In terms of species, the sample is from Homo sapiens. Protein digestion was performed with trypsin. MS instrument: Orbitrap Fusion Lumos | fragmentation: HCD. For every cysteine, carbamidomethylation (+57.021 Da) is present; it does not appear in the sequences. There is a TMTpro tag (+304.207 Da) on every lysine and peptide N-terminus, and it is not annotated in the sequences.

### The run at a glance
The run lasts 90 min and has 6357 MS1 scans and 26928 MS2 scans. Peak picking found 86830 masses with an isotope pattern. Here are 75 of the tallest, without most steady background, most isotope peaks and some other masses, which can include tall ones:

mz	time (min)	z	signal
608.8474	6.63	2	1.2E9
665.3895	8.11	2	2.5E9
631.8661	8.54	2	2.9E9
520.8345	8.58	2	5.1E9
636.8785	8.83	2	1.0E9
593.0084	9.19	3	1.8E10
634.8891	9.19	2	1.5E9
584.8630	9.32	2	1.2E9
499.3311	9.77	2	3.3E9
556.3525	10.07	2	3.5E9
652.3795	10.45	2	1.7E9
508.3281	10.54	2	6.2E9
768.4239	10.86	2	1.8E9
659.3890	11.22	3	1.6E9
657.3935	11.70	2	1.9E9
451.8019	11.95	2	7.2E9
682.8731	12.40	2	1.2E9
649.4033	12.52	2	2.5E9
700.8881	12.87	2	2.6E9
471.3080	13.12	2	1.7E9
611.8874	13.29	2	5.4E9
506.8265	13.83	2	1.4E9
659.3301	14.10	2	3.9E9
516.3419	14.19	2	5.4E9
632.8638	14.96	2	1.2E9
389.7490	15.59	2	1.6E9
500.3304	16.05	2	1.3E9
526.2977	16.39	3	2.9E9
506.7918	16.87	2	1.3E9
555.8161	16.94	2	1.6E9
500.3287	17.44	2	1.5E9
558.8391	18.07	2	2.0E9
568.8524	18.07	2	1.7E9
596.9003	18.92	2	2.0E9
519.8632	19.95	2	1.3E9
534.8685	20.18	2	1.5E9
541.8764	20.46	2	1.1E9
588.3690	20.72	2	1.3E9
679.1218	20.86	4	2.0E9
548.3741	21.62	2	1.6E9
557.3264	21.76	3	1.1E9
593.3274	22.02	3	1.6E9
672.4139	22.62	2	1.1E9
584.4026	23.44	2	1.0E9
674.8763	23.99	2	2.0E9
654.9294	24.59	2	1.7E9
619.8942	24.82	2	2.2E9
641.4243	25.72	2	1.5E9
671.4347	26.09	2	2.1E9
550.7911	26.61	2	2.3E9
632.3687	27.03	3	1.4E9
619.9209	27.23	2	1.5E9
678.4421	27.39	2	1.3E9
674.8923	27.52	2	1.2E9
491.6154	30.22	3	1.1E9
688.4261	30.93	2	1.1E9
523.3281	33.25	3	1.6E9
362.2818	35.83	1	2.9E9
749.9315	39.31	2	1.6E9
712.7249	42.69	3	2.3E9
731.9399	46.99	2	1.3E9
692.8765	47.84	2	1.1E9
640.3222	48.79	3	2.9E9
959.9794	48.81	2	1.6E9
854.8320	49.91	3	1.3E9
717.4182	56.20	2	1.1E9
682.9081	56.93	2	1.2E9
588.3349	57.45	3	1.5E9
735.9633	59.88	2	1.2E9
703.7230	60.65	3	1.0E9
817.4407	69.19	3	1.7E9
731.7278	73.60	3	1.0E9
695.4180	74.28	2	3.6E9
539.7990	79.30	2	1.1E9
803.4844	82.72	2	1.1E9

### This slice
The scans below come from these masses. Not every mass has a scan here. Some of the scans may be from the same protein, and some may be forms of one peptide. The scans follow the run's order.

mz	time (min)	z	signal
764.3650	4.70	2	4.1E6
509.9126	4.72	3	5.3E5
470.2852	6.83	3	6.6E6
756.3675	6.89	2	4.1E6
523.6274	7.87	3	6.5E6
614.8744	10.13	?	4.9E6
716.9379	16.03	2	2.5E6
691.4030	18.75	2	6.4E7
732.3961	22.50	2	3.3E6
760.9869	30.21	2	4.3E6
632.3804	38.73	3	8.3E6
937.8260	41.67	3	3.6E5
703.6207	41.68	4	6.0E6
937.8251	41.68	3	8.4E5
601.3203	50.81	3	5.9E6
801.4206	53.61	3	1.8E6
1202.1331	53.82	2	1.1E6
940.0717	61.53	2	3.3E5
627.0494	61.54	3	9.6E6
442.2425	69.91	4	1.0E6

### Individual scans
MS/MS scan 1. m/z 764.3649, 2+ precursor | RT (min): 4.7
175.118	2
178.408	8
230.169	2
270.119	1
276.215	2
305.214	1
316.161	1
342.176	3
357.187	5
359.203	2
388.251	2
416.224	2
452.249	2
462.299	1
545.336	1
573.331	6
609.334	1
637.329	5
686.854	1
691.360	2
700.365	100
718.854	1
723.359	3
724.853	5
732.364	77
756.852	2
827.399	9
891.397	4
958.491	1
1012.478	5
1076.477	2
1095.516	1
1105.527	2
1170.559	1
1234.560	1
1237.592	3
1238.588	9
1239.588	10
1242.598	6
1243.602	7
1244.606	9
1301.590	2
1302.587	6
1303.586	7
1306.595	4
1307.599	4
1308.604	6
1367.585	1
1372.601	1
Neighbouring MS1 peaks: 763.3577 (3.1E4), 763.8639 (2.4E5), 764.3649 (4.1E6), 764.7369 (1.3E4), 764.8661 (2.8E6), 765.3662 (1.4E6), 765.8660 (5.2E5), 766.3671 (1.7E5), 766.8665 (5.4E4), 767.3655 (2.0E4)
Annotated peaks: y1 +R 175.118, y3 +PS 359.203, y9 891.397, y11 +GQ 1076.477, b1 +M[Oxidation] 452.249, b3 +GQ 637.329, y3-NH3 342.176, y9-CH4SO 827.399, y11-CH4SO 1012.478, b3-CH4SO 573.331, b8-CH4SO 958.491, b9-CH4SO 1105.527, a3 609.334, prec-CH4SO^2 732.364, whole tag 305.214
Suggested sequence: M[Oxidation]GQPGSGSM[Oxidation]PSR (90%)
Protein: Ataxin-2 (ATXN2, Q99700)

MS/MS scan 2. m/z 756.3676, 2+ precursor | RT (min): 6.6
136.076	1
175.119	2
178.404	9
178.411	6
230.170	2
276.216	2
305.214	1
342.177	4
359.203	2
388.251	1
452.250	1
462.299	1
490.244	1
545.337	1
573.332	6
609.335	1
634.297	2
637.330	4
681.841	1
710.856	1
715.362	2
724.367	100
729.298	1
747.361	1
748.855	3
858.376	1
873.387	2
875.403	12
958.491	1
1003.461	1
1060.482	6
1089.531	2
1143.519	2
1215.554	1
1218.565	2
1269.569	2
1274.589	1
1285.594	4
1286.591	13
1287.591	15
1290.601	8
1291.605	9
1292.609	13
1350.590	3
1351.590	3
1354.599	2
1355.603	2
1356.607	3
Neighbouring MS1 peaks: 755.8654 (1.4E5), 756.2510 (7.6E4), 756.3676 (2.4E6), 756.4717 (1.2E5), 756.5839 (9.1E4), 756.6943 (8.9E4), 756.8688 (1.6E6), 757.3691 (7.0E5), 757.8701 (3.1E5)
Against scan 1, the neutral mass is about 15.99 Da lighter. Recurring here: that scan's b1, b3, y1 and y3. Shifted by that mass: that scan's y9 to 875.403, y11 to 1060.482.
Annotated peaks: y1 +R 175.119, y3 +PS 359.203, y4 +M 490.244, y6 +GS 634.297, y9 +PGS 875.403, y10 +Q 1003.461, y11 +G 1060.482, b1 +M[Oxidation] 452.250, b3 +GQ 637.330, y3-NH3 342.177, y9-NH3 858.376, b3-CH4SO 573.332, b8-CH4SO 958.491, b9-CH4SO 1089.531, a3 609.335, prec-CH4SO^2 724.367, prec-H2O^2 747.361, whole tag 305.214
Suggested sequence: M[Oxidation]GQPGSGSMPSR (99%)
Protein: Ataxin-2 (ATXN2, Q99700)

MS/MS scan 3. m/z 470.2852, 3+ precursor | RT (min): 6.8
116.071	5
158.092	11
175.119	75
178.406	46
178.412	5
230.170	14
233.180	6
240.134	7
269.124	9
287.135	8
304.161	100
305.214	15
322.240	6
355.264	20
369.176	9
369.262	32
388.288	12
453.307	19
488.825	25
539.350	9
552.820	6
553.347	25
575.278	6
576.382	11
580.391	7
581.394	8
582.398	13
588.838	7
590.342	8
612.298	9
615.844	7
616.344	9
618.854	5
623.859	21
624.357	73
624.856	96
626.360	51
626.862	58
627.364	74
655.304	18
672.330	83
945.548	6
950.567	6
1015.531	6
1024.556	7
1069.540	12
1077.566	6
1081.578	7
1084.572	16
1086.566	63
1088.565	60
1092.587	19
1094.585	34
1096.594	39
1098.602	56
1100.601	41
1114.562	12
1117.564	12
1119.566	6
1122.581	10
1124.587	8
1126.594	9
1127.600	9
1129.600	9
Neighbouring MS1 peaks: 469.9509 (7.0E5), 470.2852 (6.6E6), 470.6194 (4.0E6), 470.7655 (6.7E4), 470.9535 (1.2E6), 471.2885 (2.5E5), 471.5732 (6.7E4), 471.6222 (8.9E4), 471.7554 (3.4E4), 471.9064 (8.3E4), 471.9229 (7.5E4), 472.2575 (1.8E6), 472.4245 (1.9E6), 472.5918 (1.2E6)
Annotated peaks: y1 +R 175.119, y2 +E 304.161, y5 +AAE 575.278, y6 +P 672.330, b1^2 +K 369.262, b3^2 +PA 453.307, b4^2 +A 488.825, b5^2 +E 553.347, y1-NH3 158.092, y2-NH3 287.135, y6-NH3 655.304, internal PAA 240.134, internal PAAE 369.176, whole tag 305.214
Suggested sequence: KPAAEER (90%); alternatively KPAEAER (10%)
Protein: MOB kinase activator 2 (MOB2, Q70IA6)

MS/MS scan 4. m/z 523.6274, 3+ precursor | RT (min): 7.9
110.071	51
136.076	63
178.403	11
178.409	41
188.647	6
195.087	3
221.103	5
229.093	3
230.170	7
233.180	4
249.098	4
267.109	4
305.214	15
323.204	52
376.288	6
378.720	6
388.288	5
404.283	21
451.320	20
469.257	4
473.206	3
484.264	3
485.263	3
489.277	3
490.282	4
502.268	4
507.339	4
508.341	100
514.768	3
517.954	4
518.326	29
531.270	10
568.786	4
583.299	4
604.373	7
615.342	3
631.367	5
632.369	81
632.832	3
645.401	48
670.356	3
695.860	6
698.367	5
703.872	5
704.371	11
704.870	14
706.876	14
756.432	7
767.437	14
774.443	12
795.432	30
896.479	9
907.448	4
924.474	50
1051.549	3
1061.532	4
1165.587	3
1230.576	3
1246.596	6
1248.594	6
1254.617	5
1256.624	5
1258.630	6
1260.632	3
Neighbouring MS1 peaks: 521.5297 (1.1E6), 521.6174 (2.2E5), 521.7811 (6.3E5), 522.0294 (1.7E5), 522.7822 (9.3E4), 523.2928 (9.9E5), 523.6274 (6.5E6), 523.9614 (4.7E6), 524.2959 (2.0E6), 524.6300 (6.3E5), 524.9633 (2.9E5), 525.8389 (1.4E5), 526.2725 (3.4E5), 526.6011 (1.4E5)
Annotated peaks: y1 +K 451.320, y2 +G 508.341, y3 +H 645.401, y3^2 323.204, y4 +E 774.443, y5^2 +Y 469.257, y6 +N 1051.549, y7 +N 1165.587, y7^2 583.299, b1 +V 404.283, b2 +N 518.326, b3 +N 632.369, b4 +Y 795.432, b5 +E 924.474, b6 +H 1061.532, b6^2 531.270, y4-H2O 756.432, y4-H2O^2 378.720, b3-NH3 615.342, b5-NH3 907.448, a1 376.288, a3 604.373, a4 767.437, a5 896.479, prec-NH3^3 517.954, internal HG 195.087, internal NN 229.093, internal EH-H2O 249.098, internal EH 267.109, imm(H) 110.071, imm(Y) 136.076, whole tag 305.214
Suggested sequence: VNNYEHGK (99%)
Protein: Centromere protein I (CENPI, Q92674)

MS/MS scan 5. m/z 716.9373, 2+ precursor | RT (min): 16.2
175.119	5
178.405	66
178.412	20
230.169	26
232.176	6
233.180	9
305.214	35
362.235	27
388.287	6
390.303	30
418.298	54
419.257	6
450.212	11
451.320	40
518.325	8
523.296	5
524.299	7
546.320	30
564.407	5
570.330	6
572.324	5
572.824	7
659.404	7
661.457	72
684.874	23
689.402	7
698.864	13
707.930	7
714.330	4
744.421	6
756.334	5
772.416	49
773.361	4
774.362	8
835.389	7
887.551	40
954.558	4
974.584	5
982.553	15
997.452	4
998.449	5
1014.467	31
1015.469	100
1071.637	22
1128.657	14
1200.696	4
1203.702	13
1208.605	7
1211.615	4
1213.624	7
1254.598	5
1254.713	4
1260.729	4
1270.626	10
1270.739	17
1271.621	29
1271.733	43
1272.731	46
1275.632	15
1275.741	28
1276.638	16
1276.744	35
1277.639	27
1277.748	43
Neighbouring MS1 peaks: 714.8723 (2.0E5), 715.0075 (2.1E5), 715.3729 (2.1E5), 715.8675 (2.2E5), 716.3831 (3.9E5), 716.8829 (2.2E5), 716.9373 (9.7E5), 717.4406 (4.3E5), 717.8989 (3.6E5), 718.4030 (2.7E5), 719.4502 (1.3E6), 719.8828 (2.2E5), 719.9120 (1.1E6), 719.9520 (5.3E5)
Annotated peaks: y1 +K 451.320, y2 +L 564.407, y3 +P 661.457, y5 +PE 887.551, y6 +S 974.584, y7 +P 1071.637, b1 +G 362.235, b3 +PS 546.320, b5 +PE 772.416, b7 +PL 982.553, a3 518.325, a5 744.421, a7 954.558, prec-H2O^2 707.930, whole tag 305.214
Suggested sequence: GPSPEPLK (99%)
Protein: Centromere protein I (CENPI, Q92674)

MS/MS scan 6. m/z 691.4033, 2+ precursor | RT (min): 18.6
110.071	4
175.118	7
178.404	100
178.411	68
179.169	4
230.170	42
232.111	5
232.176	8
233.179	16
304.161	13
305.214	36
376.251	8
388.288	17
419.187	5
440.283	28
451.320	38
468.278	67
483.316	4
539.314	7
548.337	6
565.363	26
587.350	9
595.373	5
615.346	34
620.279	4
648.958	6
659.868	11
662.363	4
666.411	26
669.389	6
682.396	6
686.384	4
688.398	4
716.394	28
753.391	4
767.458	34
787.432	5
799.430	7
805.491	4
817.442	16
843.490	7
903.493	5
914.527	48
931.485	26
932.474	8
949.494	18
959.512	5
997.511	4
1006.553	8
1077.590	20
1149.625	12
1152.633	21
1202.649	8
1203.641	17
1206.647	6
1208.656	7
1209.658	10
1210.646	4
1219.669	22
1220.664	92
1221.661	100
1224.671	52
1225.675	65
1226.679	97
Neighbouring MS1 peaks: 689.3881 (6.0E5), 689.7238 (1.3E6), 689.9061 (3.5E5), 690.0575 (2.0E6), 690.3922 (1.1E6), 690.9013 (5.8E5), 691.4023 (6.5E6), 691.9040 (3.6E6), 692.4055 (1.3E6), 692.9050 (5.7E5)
Annotated peaks: y1 +K 451.320, y3 +GS 595.373, y5 +FT 843.490, y6 +Y 1006.553, b1 +A 376.251, b2 +Y 539.314, b3 +F 686.384, b4 +T 787.432, b6 +GS 931.485, a6 903.493, prec-H2O^2 682.396, whole tag 305.214
Suggested sequence: AYFTGSK (40%)
Protein: Thioredoxin domain-containing protein 17 (TXNDC17, Q9BRA2), if the peptide is right

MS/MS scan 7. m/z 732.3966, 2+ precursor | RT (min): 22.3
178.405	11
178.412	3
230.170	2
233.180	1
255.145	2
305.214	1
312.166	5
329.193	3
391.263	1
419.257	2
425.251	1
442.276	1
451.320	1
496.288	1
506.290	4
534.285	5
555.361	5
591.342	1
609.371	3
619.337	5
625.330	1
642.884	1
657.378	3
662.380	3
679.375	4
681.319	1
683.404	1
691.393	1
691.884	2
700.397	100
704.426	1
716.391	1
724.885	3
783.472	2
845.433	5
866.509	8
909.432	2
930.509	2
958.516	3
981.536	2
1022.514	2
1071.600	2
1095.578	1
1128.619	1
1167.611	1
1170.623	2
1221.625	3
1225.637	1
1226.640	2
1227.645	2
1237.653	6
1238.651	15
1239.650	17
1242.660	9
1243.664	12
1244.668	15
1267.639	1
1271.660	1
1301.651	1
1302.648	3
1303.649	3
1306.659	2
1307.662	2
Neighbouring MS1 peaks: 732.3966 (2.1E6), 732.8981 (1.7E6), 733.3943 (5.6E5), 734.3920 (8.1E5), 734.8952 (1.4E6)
Annotated peaks: y3 +GPR 329.193, y4 +L 442.276, y5 +L 555.361, y7 +VE 783.472, y8 +M[Oxidation] 930.509, b1 +N 419.257, b2 +D 534.285, b3 +M[Oxidation] 681.319, b5 +VE 909.432, b6 +L 1022.514, y2-NH3 255.145, y3-NH3 312.166, y4-NH3 425.251, y8-CH4SO 866.509, y9-CH4SO 981.536, b4-CH4SO 716.391, b5-CH4SO 845.433, b6-CH4SO 958.516, b7-CH4SO 1071.600, b8-CH4SO 1128.619, b9-H2O 1271.660, a1 391.263, a2 506.290, prec-CH4SO^2 700.397, whole tag 305.214
Suggested sequence: NDM[Oxidation]VELLGPR (90%)
Protein: Mitochondrial inner membrane m-AAA protease component AFG3L2 (AFG3L2, Q9Y4W6)

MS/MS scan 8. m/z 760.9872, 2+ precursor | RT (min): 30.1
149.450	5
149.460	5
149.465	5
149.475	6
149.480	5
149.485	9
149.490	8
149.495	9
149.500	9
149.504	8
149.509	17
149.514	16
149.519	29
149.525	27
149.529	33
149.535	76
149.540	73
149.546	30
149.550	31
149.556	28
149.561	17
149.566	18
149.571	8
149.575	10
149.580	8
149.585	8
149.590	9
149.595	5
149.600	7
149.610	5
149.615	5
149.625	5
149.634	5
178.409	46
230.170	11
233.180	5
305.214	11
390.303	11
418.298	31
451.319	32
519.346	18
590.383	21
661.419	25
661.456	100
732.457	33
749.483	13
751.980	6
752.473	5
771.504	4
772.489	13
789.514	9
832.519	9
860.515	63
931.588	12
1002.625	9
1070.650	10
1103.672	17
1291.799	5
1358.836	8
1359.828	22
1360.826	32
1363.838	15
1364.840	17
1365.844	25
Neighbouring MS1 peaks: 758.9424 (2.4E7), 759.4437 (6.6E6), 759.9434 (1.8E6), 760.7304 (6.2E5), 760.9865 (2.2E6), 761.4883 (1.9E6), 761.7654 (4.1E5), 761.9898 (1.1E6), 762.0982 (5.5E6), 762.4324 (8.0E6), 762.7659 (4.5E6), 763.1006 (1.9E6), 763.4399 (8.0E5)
Annotated peaks: y1 +K 451.319, y3 +PL 661.456, y4 +Q 789.514, y6 +AA 931.588, y7 +A 1002.625, y8 +T 1103.672, b1 +L 418.298, b2 +T 519.346, b3 +A 590.383, b4 +A 661.419, b5 +A 732.457, b6 +Q 860.515, b8 +PL 1070.650, y4-H2O 771.504, y4-NH3 772.489, a1 390.303, a6 832.519, prec-H2O^2 751.980, prec-NH3^2 752.473, whole tag 305.214
Suggested sequence: LTAAAQPLK (99%)
Protein: Triokinase/FMN cyclase (TKFC, Q3LXA3)

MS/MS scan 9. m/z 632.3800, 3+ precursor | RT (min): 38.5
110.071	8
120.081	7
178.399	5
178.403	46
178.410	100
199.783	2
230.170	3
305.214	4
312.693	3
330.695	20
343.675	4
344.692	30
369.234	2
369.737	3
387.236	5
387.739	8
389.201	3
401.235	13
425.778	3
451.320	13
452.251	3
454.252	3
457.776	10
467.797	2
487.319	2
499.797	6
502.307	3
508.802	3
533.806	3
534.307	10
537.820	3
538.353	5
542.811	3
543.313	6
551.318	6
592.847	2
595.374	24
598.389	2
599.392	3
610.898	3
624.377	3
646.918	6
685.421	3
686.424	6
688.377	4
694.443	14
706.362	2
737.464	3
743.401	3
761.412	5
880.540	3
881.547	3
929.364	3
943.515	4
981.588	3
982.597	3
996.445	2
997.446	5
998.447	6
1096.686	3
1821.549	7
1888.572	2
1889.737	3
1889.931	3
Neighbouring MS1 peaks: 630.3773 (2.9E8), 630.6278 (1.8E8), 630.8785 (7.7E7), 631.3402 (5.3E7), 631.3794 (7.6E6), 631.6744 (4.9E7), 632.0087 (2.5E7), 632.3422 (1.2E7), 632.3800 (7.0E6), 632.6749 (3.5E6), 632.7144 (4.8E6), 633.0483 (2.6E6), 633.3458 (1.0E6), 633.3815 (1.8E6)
Annotated peaks: y1 +K 451.320, y2 +S 538.353, y3 +G 595.374, y4 +V 694.443, y6 +SV 880.540, y7 +T 981.588, b1 +M[Oxidation] 452.251, b2 +V 551.318, b3 +H 688.377, b3^2 344.692, b4^2 +I 401.235, b5^2 +L 457.776, b2-CH4SO 487.319, b3-CH4SO 624.377, b4-CH4SO 737.464, b7-H2O^2 542.811, imm(H) 110.071, whole tag 305.214, y6 isotope 881.547, y7 isotope 982.597
Suggested sequence: M[Oxidation]VHILTSVVGSK (99%)
Protein: Ataxin-2 (ATXN2, Q99700)

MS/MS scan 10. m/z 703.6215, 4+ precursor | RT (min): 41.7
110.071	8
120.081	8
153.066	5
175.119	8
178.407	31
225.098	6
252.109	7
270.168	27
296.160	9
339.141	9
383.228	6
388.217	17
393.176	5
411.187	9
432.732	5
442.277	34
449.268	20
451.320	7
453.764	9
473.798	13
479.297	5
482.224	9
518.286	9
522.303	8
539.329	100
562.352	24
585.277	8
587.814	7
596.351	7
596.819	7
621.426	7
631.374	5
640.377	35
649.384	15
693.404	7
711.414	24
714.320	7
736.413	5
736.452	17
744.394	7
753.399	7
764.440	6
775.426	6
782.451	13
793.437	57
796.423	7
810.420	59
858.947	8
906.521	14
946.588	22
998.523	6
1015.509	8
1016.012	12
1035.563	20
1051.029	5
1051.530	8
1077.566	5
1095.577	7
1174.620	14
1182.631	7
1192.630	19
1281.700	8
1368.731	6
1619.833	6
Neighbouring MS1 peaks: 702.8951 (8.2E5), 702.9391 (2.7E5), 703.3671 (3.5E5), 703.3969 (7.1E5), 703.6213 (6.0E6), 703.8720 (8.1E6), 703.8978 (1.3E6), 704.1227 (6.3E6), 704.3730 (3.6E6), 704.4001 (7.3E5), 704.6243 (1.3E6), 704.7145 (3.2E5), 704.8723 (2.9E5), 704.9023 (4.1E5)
Annotated peaks: y1 +R 175.119, y4 +PVA 442.277, y5 +P 539.329, y5^2 270.168, y6 +T 640.377, y7 +A 711.414, y8 +A 782.451, y10 +SE 998.523, y11 +P 1095.577, y12 +P 1192.630, y12^2 596.819, b2 +GS 449.268, b3 +I 562.352, b4 +S 649.384, b5 +S 736.413, b6 +G 793.437, b7 +L 906.521, b8 +E 1035.563, b9 +F 1182.631, b10 +V 1281.700, b11 +S 1368.731, b12^2 +H 753.399, b13 +N 1619.833, b13^2 810.420, b14^2 +P 858.947, b17^2 +PSE 1015.509, b18^2 +A 1051.029, y5-NH3 522.303, y7-H2O 693.404, y8-H2O 764.440, y11-H2O 1077.566, y12-H2O 1174.620, y12-H2O^2 587.814, b4-H2O 631.374, b6-H2O 775.426, b12-H2O^2 744.394, internal SH 225.098, internal HN 252.109, internal TPP 296.160, internal SHN 339.141, internal PPSE 411.187, internal PPSEA 482.224, imm(H) 110.071, imm(F) 120.081, b17^2 isotope 1016.012, b18^2 isotope 1051.530
Suggested sequence: GSISSGLEFVSHNPPSEAATPPVAR (99%)
Protein: Ataxin-2 (ATXN2, Q99700)

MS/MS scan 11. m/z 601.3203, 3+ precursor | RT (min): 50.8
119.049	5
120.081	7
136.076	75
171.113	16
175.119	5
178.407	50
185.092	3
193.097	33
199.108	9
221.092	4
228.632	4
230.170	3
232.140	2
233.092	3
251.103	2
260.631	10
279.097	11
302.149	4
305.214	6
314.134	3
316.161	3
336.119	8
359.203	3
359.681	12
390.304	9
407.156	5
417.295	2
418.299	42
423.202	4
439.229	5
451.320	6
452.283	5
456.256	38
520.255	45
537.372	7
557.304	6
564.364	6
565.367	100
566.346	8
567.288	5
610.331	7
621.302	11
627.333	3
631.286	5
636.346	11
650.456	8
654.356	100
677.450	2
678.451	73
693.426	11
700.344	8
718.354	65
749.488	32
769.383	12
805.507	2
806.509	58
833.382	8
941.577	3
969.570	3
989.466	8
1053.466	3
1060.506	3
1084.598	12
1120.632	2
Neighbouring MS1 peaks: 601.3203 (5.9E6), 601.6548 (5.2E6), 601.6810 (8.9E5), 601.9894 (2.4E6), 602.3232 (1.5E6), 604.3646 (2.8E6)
Annotated peaks: y1 +R 175.119, y3 +TM[Oxidation] 423.202, y4 +P 520.255, y4^2 260.631, y5 +T 621.302, y6 +P 718.354, y6^2 359.681, y7 +D 833.382, y9 +GY 1053.466, b1 +L 418.299, b2 +F 565.367, b3 +L 678.451, b4 +A 749.488, b5 +G 806.509, b6 +Y 969.570, b7 +D 1084.598, y3-CH4SO 359.203, y4-CH4SO 456.256, y4-CH4SO^2 228.632, y5-CH4SO 557.304, y5-H2O^2 302.149, y6-CH4SO 654.356, y6-H2O 700.344, y7-CH4SO 769.383, y9-CH4SO 989.466, y10-CH4SO 1060.506, a1 390.304, a2 537.372, a3 650.456, a6 941.577, internal PT-CO 171.113, internal GY-CO 193.097, internal PT 199.108, internal GY 221.092, internal YD-CO 251.103, internal YD 279.097, internal DPT 314.134, internal GYD 336.119, internal AGYD 407.156, imm(F) 120.081, imm(Y) 136.076, whole tag 305.214
Suggested sequence: LFLAGYDPTPTM[Oxidation]R (99%)
Protein: Vacuolar protein sorting-associated protein 26A (VPS26A, O75436)

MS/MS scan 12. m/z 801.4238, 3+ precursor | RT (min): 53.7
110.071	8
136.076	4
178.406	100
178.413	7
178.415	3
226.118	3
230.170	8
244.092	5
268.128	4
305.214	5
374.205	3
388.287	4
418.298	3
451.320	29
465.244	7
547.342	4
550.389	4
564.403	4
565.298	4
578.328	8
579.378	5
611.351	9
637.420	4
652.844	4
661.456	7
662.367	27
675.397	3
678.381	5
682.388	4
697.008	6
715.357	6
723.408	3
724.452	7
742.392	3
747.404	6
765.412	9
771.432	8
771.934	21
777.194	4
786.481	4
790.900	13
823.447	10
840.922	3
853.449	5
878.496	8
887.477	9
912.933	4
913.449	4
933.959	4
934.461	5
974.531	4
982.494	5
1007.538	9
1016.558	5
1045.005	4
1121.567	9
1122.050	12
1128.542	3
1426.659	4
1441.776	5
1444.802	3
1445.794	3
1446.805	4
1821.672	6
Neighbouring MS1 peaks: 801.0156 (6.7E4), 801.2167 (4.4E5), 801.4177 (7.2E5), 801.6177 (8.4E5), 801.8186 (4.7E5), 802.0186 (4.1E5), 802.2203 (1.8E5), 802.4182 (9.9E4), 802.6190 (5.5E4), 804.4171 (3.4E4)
Annotated peaks: y1 +K 451.320, y2 +C 611.351, y3 +A 682.388, y5 +GN 853.449, y6 +E 982.494, b2 +ME 565.298, b3 +L 678.381, b4 +S 765.412, b5 +L 878.496, b6 +E 1007.538, b4-H2O 747.404, whole tag 305.214
Suggested sequence: MELSLENVTVEGNACK (99%)
Protein: Telomere-associated protein RIF1 (RIF1, Q5UIP0)

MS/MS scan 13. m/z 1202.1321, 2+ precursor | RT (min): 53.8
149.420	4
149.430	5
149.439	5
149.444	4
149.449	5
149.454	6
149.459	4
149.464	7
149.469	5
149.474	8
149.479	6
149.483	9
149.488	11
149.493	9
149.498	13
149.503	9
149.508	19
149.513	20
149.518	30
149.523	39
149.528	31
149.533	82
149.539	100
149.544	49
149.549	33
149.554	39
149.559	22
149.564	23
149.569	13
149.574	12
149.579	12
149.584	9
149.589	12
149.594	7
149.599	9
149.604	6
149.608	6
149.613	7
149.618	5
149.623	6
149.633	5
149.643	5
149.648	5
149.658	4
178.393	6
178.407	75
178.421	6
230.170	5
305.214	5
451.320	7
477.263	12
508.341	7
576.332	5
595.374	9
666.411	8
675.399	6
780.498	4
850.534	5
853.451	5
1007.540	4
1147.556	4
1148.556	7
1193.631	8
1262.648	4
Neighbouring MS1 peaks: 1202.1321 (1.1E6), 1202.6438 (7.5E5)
Annotated peaks: y1 +K 451.320, y5 853.451, b6 1007.540, whole tag 305.214
Suggested sequence: MELSLENVTVEGNACK picked at isotope +1 (50%); alternatively RSPSSPSHPHM[Oxidation]ASQSGK picked at isotope +1 (5%)
Protein: Telomere-associated protein RIF1 (RIF1, Q5UIP0), if the peptide is right

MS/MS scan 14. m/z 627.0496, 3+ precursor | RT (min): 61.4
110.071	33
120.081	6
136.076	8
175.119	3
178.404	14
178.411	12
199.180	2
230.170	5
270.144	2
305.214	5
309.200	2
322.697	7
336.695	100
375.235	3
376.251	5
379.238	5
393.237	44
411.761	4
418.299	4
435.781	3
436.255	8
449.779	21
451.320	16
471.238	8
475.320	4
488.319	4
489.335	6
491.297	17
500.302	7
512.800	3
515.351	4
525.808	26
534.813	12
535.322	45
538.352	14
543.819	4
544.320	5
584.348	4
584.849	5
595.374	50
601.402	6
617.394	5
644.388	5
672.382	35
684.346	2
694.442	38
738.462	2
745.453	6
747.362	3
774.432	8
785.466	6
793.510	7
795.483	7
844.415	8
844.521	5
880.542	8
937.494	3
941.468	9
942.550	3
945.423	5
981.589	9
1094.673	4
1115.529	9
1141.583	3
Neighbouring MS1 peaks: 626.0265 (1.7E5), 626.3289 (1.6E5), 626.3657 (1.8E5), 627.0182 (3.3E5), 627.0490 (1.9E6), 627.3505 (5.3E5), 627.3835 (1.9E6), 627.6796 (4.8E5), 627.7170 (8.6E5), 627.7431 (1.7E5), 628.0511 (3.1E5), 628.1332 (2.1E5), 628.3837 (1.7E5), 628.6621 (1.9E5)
Compared with scan 9, this peptide measures about 15.99 Da lighter. Recurring here: scan 9's y1, y2, y3, y4, y6 and y7. Shifted by that mass, divided by the ion's charge: that scan's b1 to 436.255, b2 to 535.322, b3 to 672.382, b3^2 to 336.695, b4^2 to 393.237.
Annotated peaks: y1 +K 451.320, y2 +S 538.352, y3 +G 595.374, y4 +V 694.442, y5 +V 793.510, y6 +S 880.542, y7 +T 981.589, y7^2 491.297, y8 +L 1094.673, b1 +M 436.255, b2 +V 535.322, b3 +H 672.382, b3^2 336.695, b4 +I 785.466, b4^2 393.237, b5^2 +L 449.779, b6^2 +T 500.302, b7^2 +S 543.819, b7-H2O^2 534.813, b8-H2O^2 584.348, a3 644.388, imm(H) 110.071, whole tag 305.214, b7^2 isotope 544.320, b8-H2O^2 isotope 584.849
Suggested sequence: MVHILTSVVGSK (99%)
Protein: Ataxin-2 (ATXN2, Q99700)

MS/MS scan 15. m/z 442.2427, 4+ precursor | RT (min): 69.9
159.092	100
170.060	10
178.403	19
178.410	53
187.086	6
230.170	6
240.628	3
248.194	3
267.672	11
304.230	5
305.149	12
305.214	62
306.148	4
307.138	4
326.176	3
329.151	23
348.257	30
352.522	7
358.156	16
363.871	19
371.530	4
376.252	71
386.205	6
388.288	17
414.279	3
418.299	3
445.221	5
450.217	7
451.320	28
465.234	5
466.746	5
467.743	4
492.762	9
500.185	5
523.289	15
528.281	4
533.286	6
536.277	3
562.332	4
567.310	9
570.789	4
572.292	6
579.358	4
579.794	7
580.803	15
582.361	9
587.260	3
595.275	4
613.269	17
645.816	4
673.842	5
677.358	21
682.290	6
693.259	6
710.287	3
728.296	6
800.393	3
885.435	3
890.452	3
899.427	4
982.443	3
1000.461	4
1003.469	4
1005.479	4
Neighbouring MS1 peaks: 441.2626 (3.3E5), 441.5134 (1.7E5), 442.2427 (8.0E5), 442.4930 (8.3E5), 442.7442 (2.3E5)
Annotated peaks: none made
Suggested sequence: no reliable match

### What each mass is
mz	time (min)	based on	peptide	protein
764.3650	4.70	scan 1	M[Oxidation]GQPGSGSM[Oxidation]PSR	ATXN2
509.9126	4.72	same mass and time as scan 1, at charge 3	M[Oxidation]GQPGSGSM[Oxidation]PSR	ATXN2
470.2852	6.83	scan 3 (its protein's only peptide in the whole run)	KPAAEER	MOB2 (rests on one peptide)
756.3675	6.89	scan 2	M[Oxidation]GQPGSGSMPSR	ATXN2
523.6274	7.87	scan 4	VNNYEHGK	CENPI
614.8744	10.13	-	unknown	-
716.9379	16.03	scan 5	GPSPEPLK	CENPI
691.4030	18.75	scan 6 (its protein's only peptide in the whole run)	AYFTGSK (only a guess)	TXNDC17, if the peptide is right (rests on one peptide)
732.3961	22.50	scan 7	NDM[Oxidation]VELLGPR	AFG3L2
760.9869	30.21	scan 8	LTAAAQPLK	TKFC
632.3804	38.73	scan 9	M[Oxidation]VHILTSVVGSK	ATXN2
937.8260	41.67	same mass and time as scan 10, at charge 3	GSISSGLEFVSHNPPSEAATPPVAR	ATXN2
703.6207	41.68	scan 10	GSISSGLEFVSHNPPSEAATPPVAR	ATXN2
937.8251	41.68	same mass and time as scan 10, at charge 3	GSISSGLEFVSHNPPSEAATPPVAR	ATXN2
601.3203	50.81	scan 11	LFLAGYDPTPTM[Oxidation]R	VPS26A
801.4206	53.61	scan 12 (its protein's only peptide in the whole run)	MELSLENVTVEGNACK	RIF1 (rests on one peptide)
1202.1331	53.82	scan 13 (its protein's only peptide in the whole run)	MELSLENVTVEGNACK picked at isotope +1 (uncertain)	RIF1, if the peptide is right (rests on one peptide)
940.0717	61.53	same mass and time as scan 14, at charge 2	MVHILTSVVGSK	ATXN2
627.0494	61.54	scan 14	MVHILTSVVGSK	ATXN2
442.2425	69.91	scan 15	unknown	-

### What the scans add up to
- Scans 1, 2, 9, 10 and 14: 3 peptides of Ataxin-2 (ATXN2, Q99700). These scans cover residues 268-279, 516-527 and 641-665 of its 1313 residues.
- Scans 4 and 5: 2 peptides of Centromere protein I (CENPI, Q92674). These scans cover residues 282-289 and 405-412 of its 756 residues.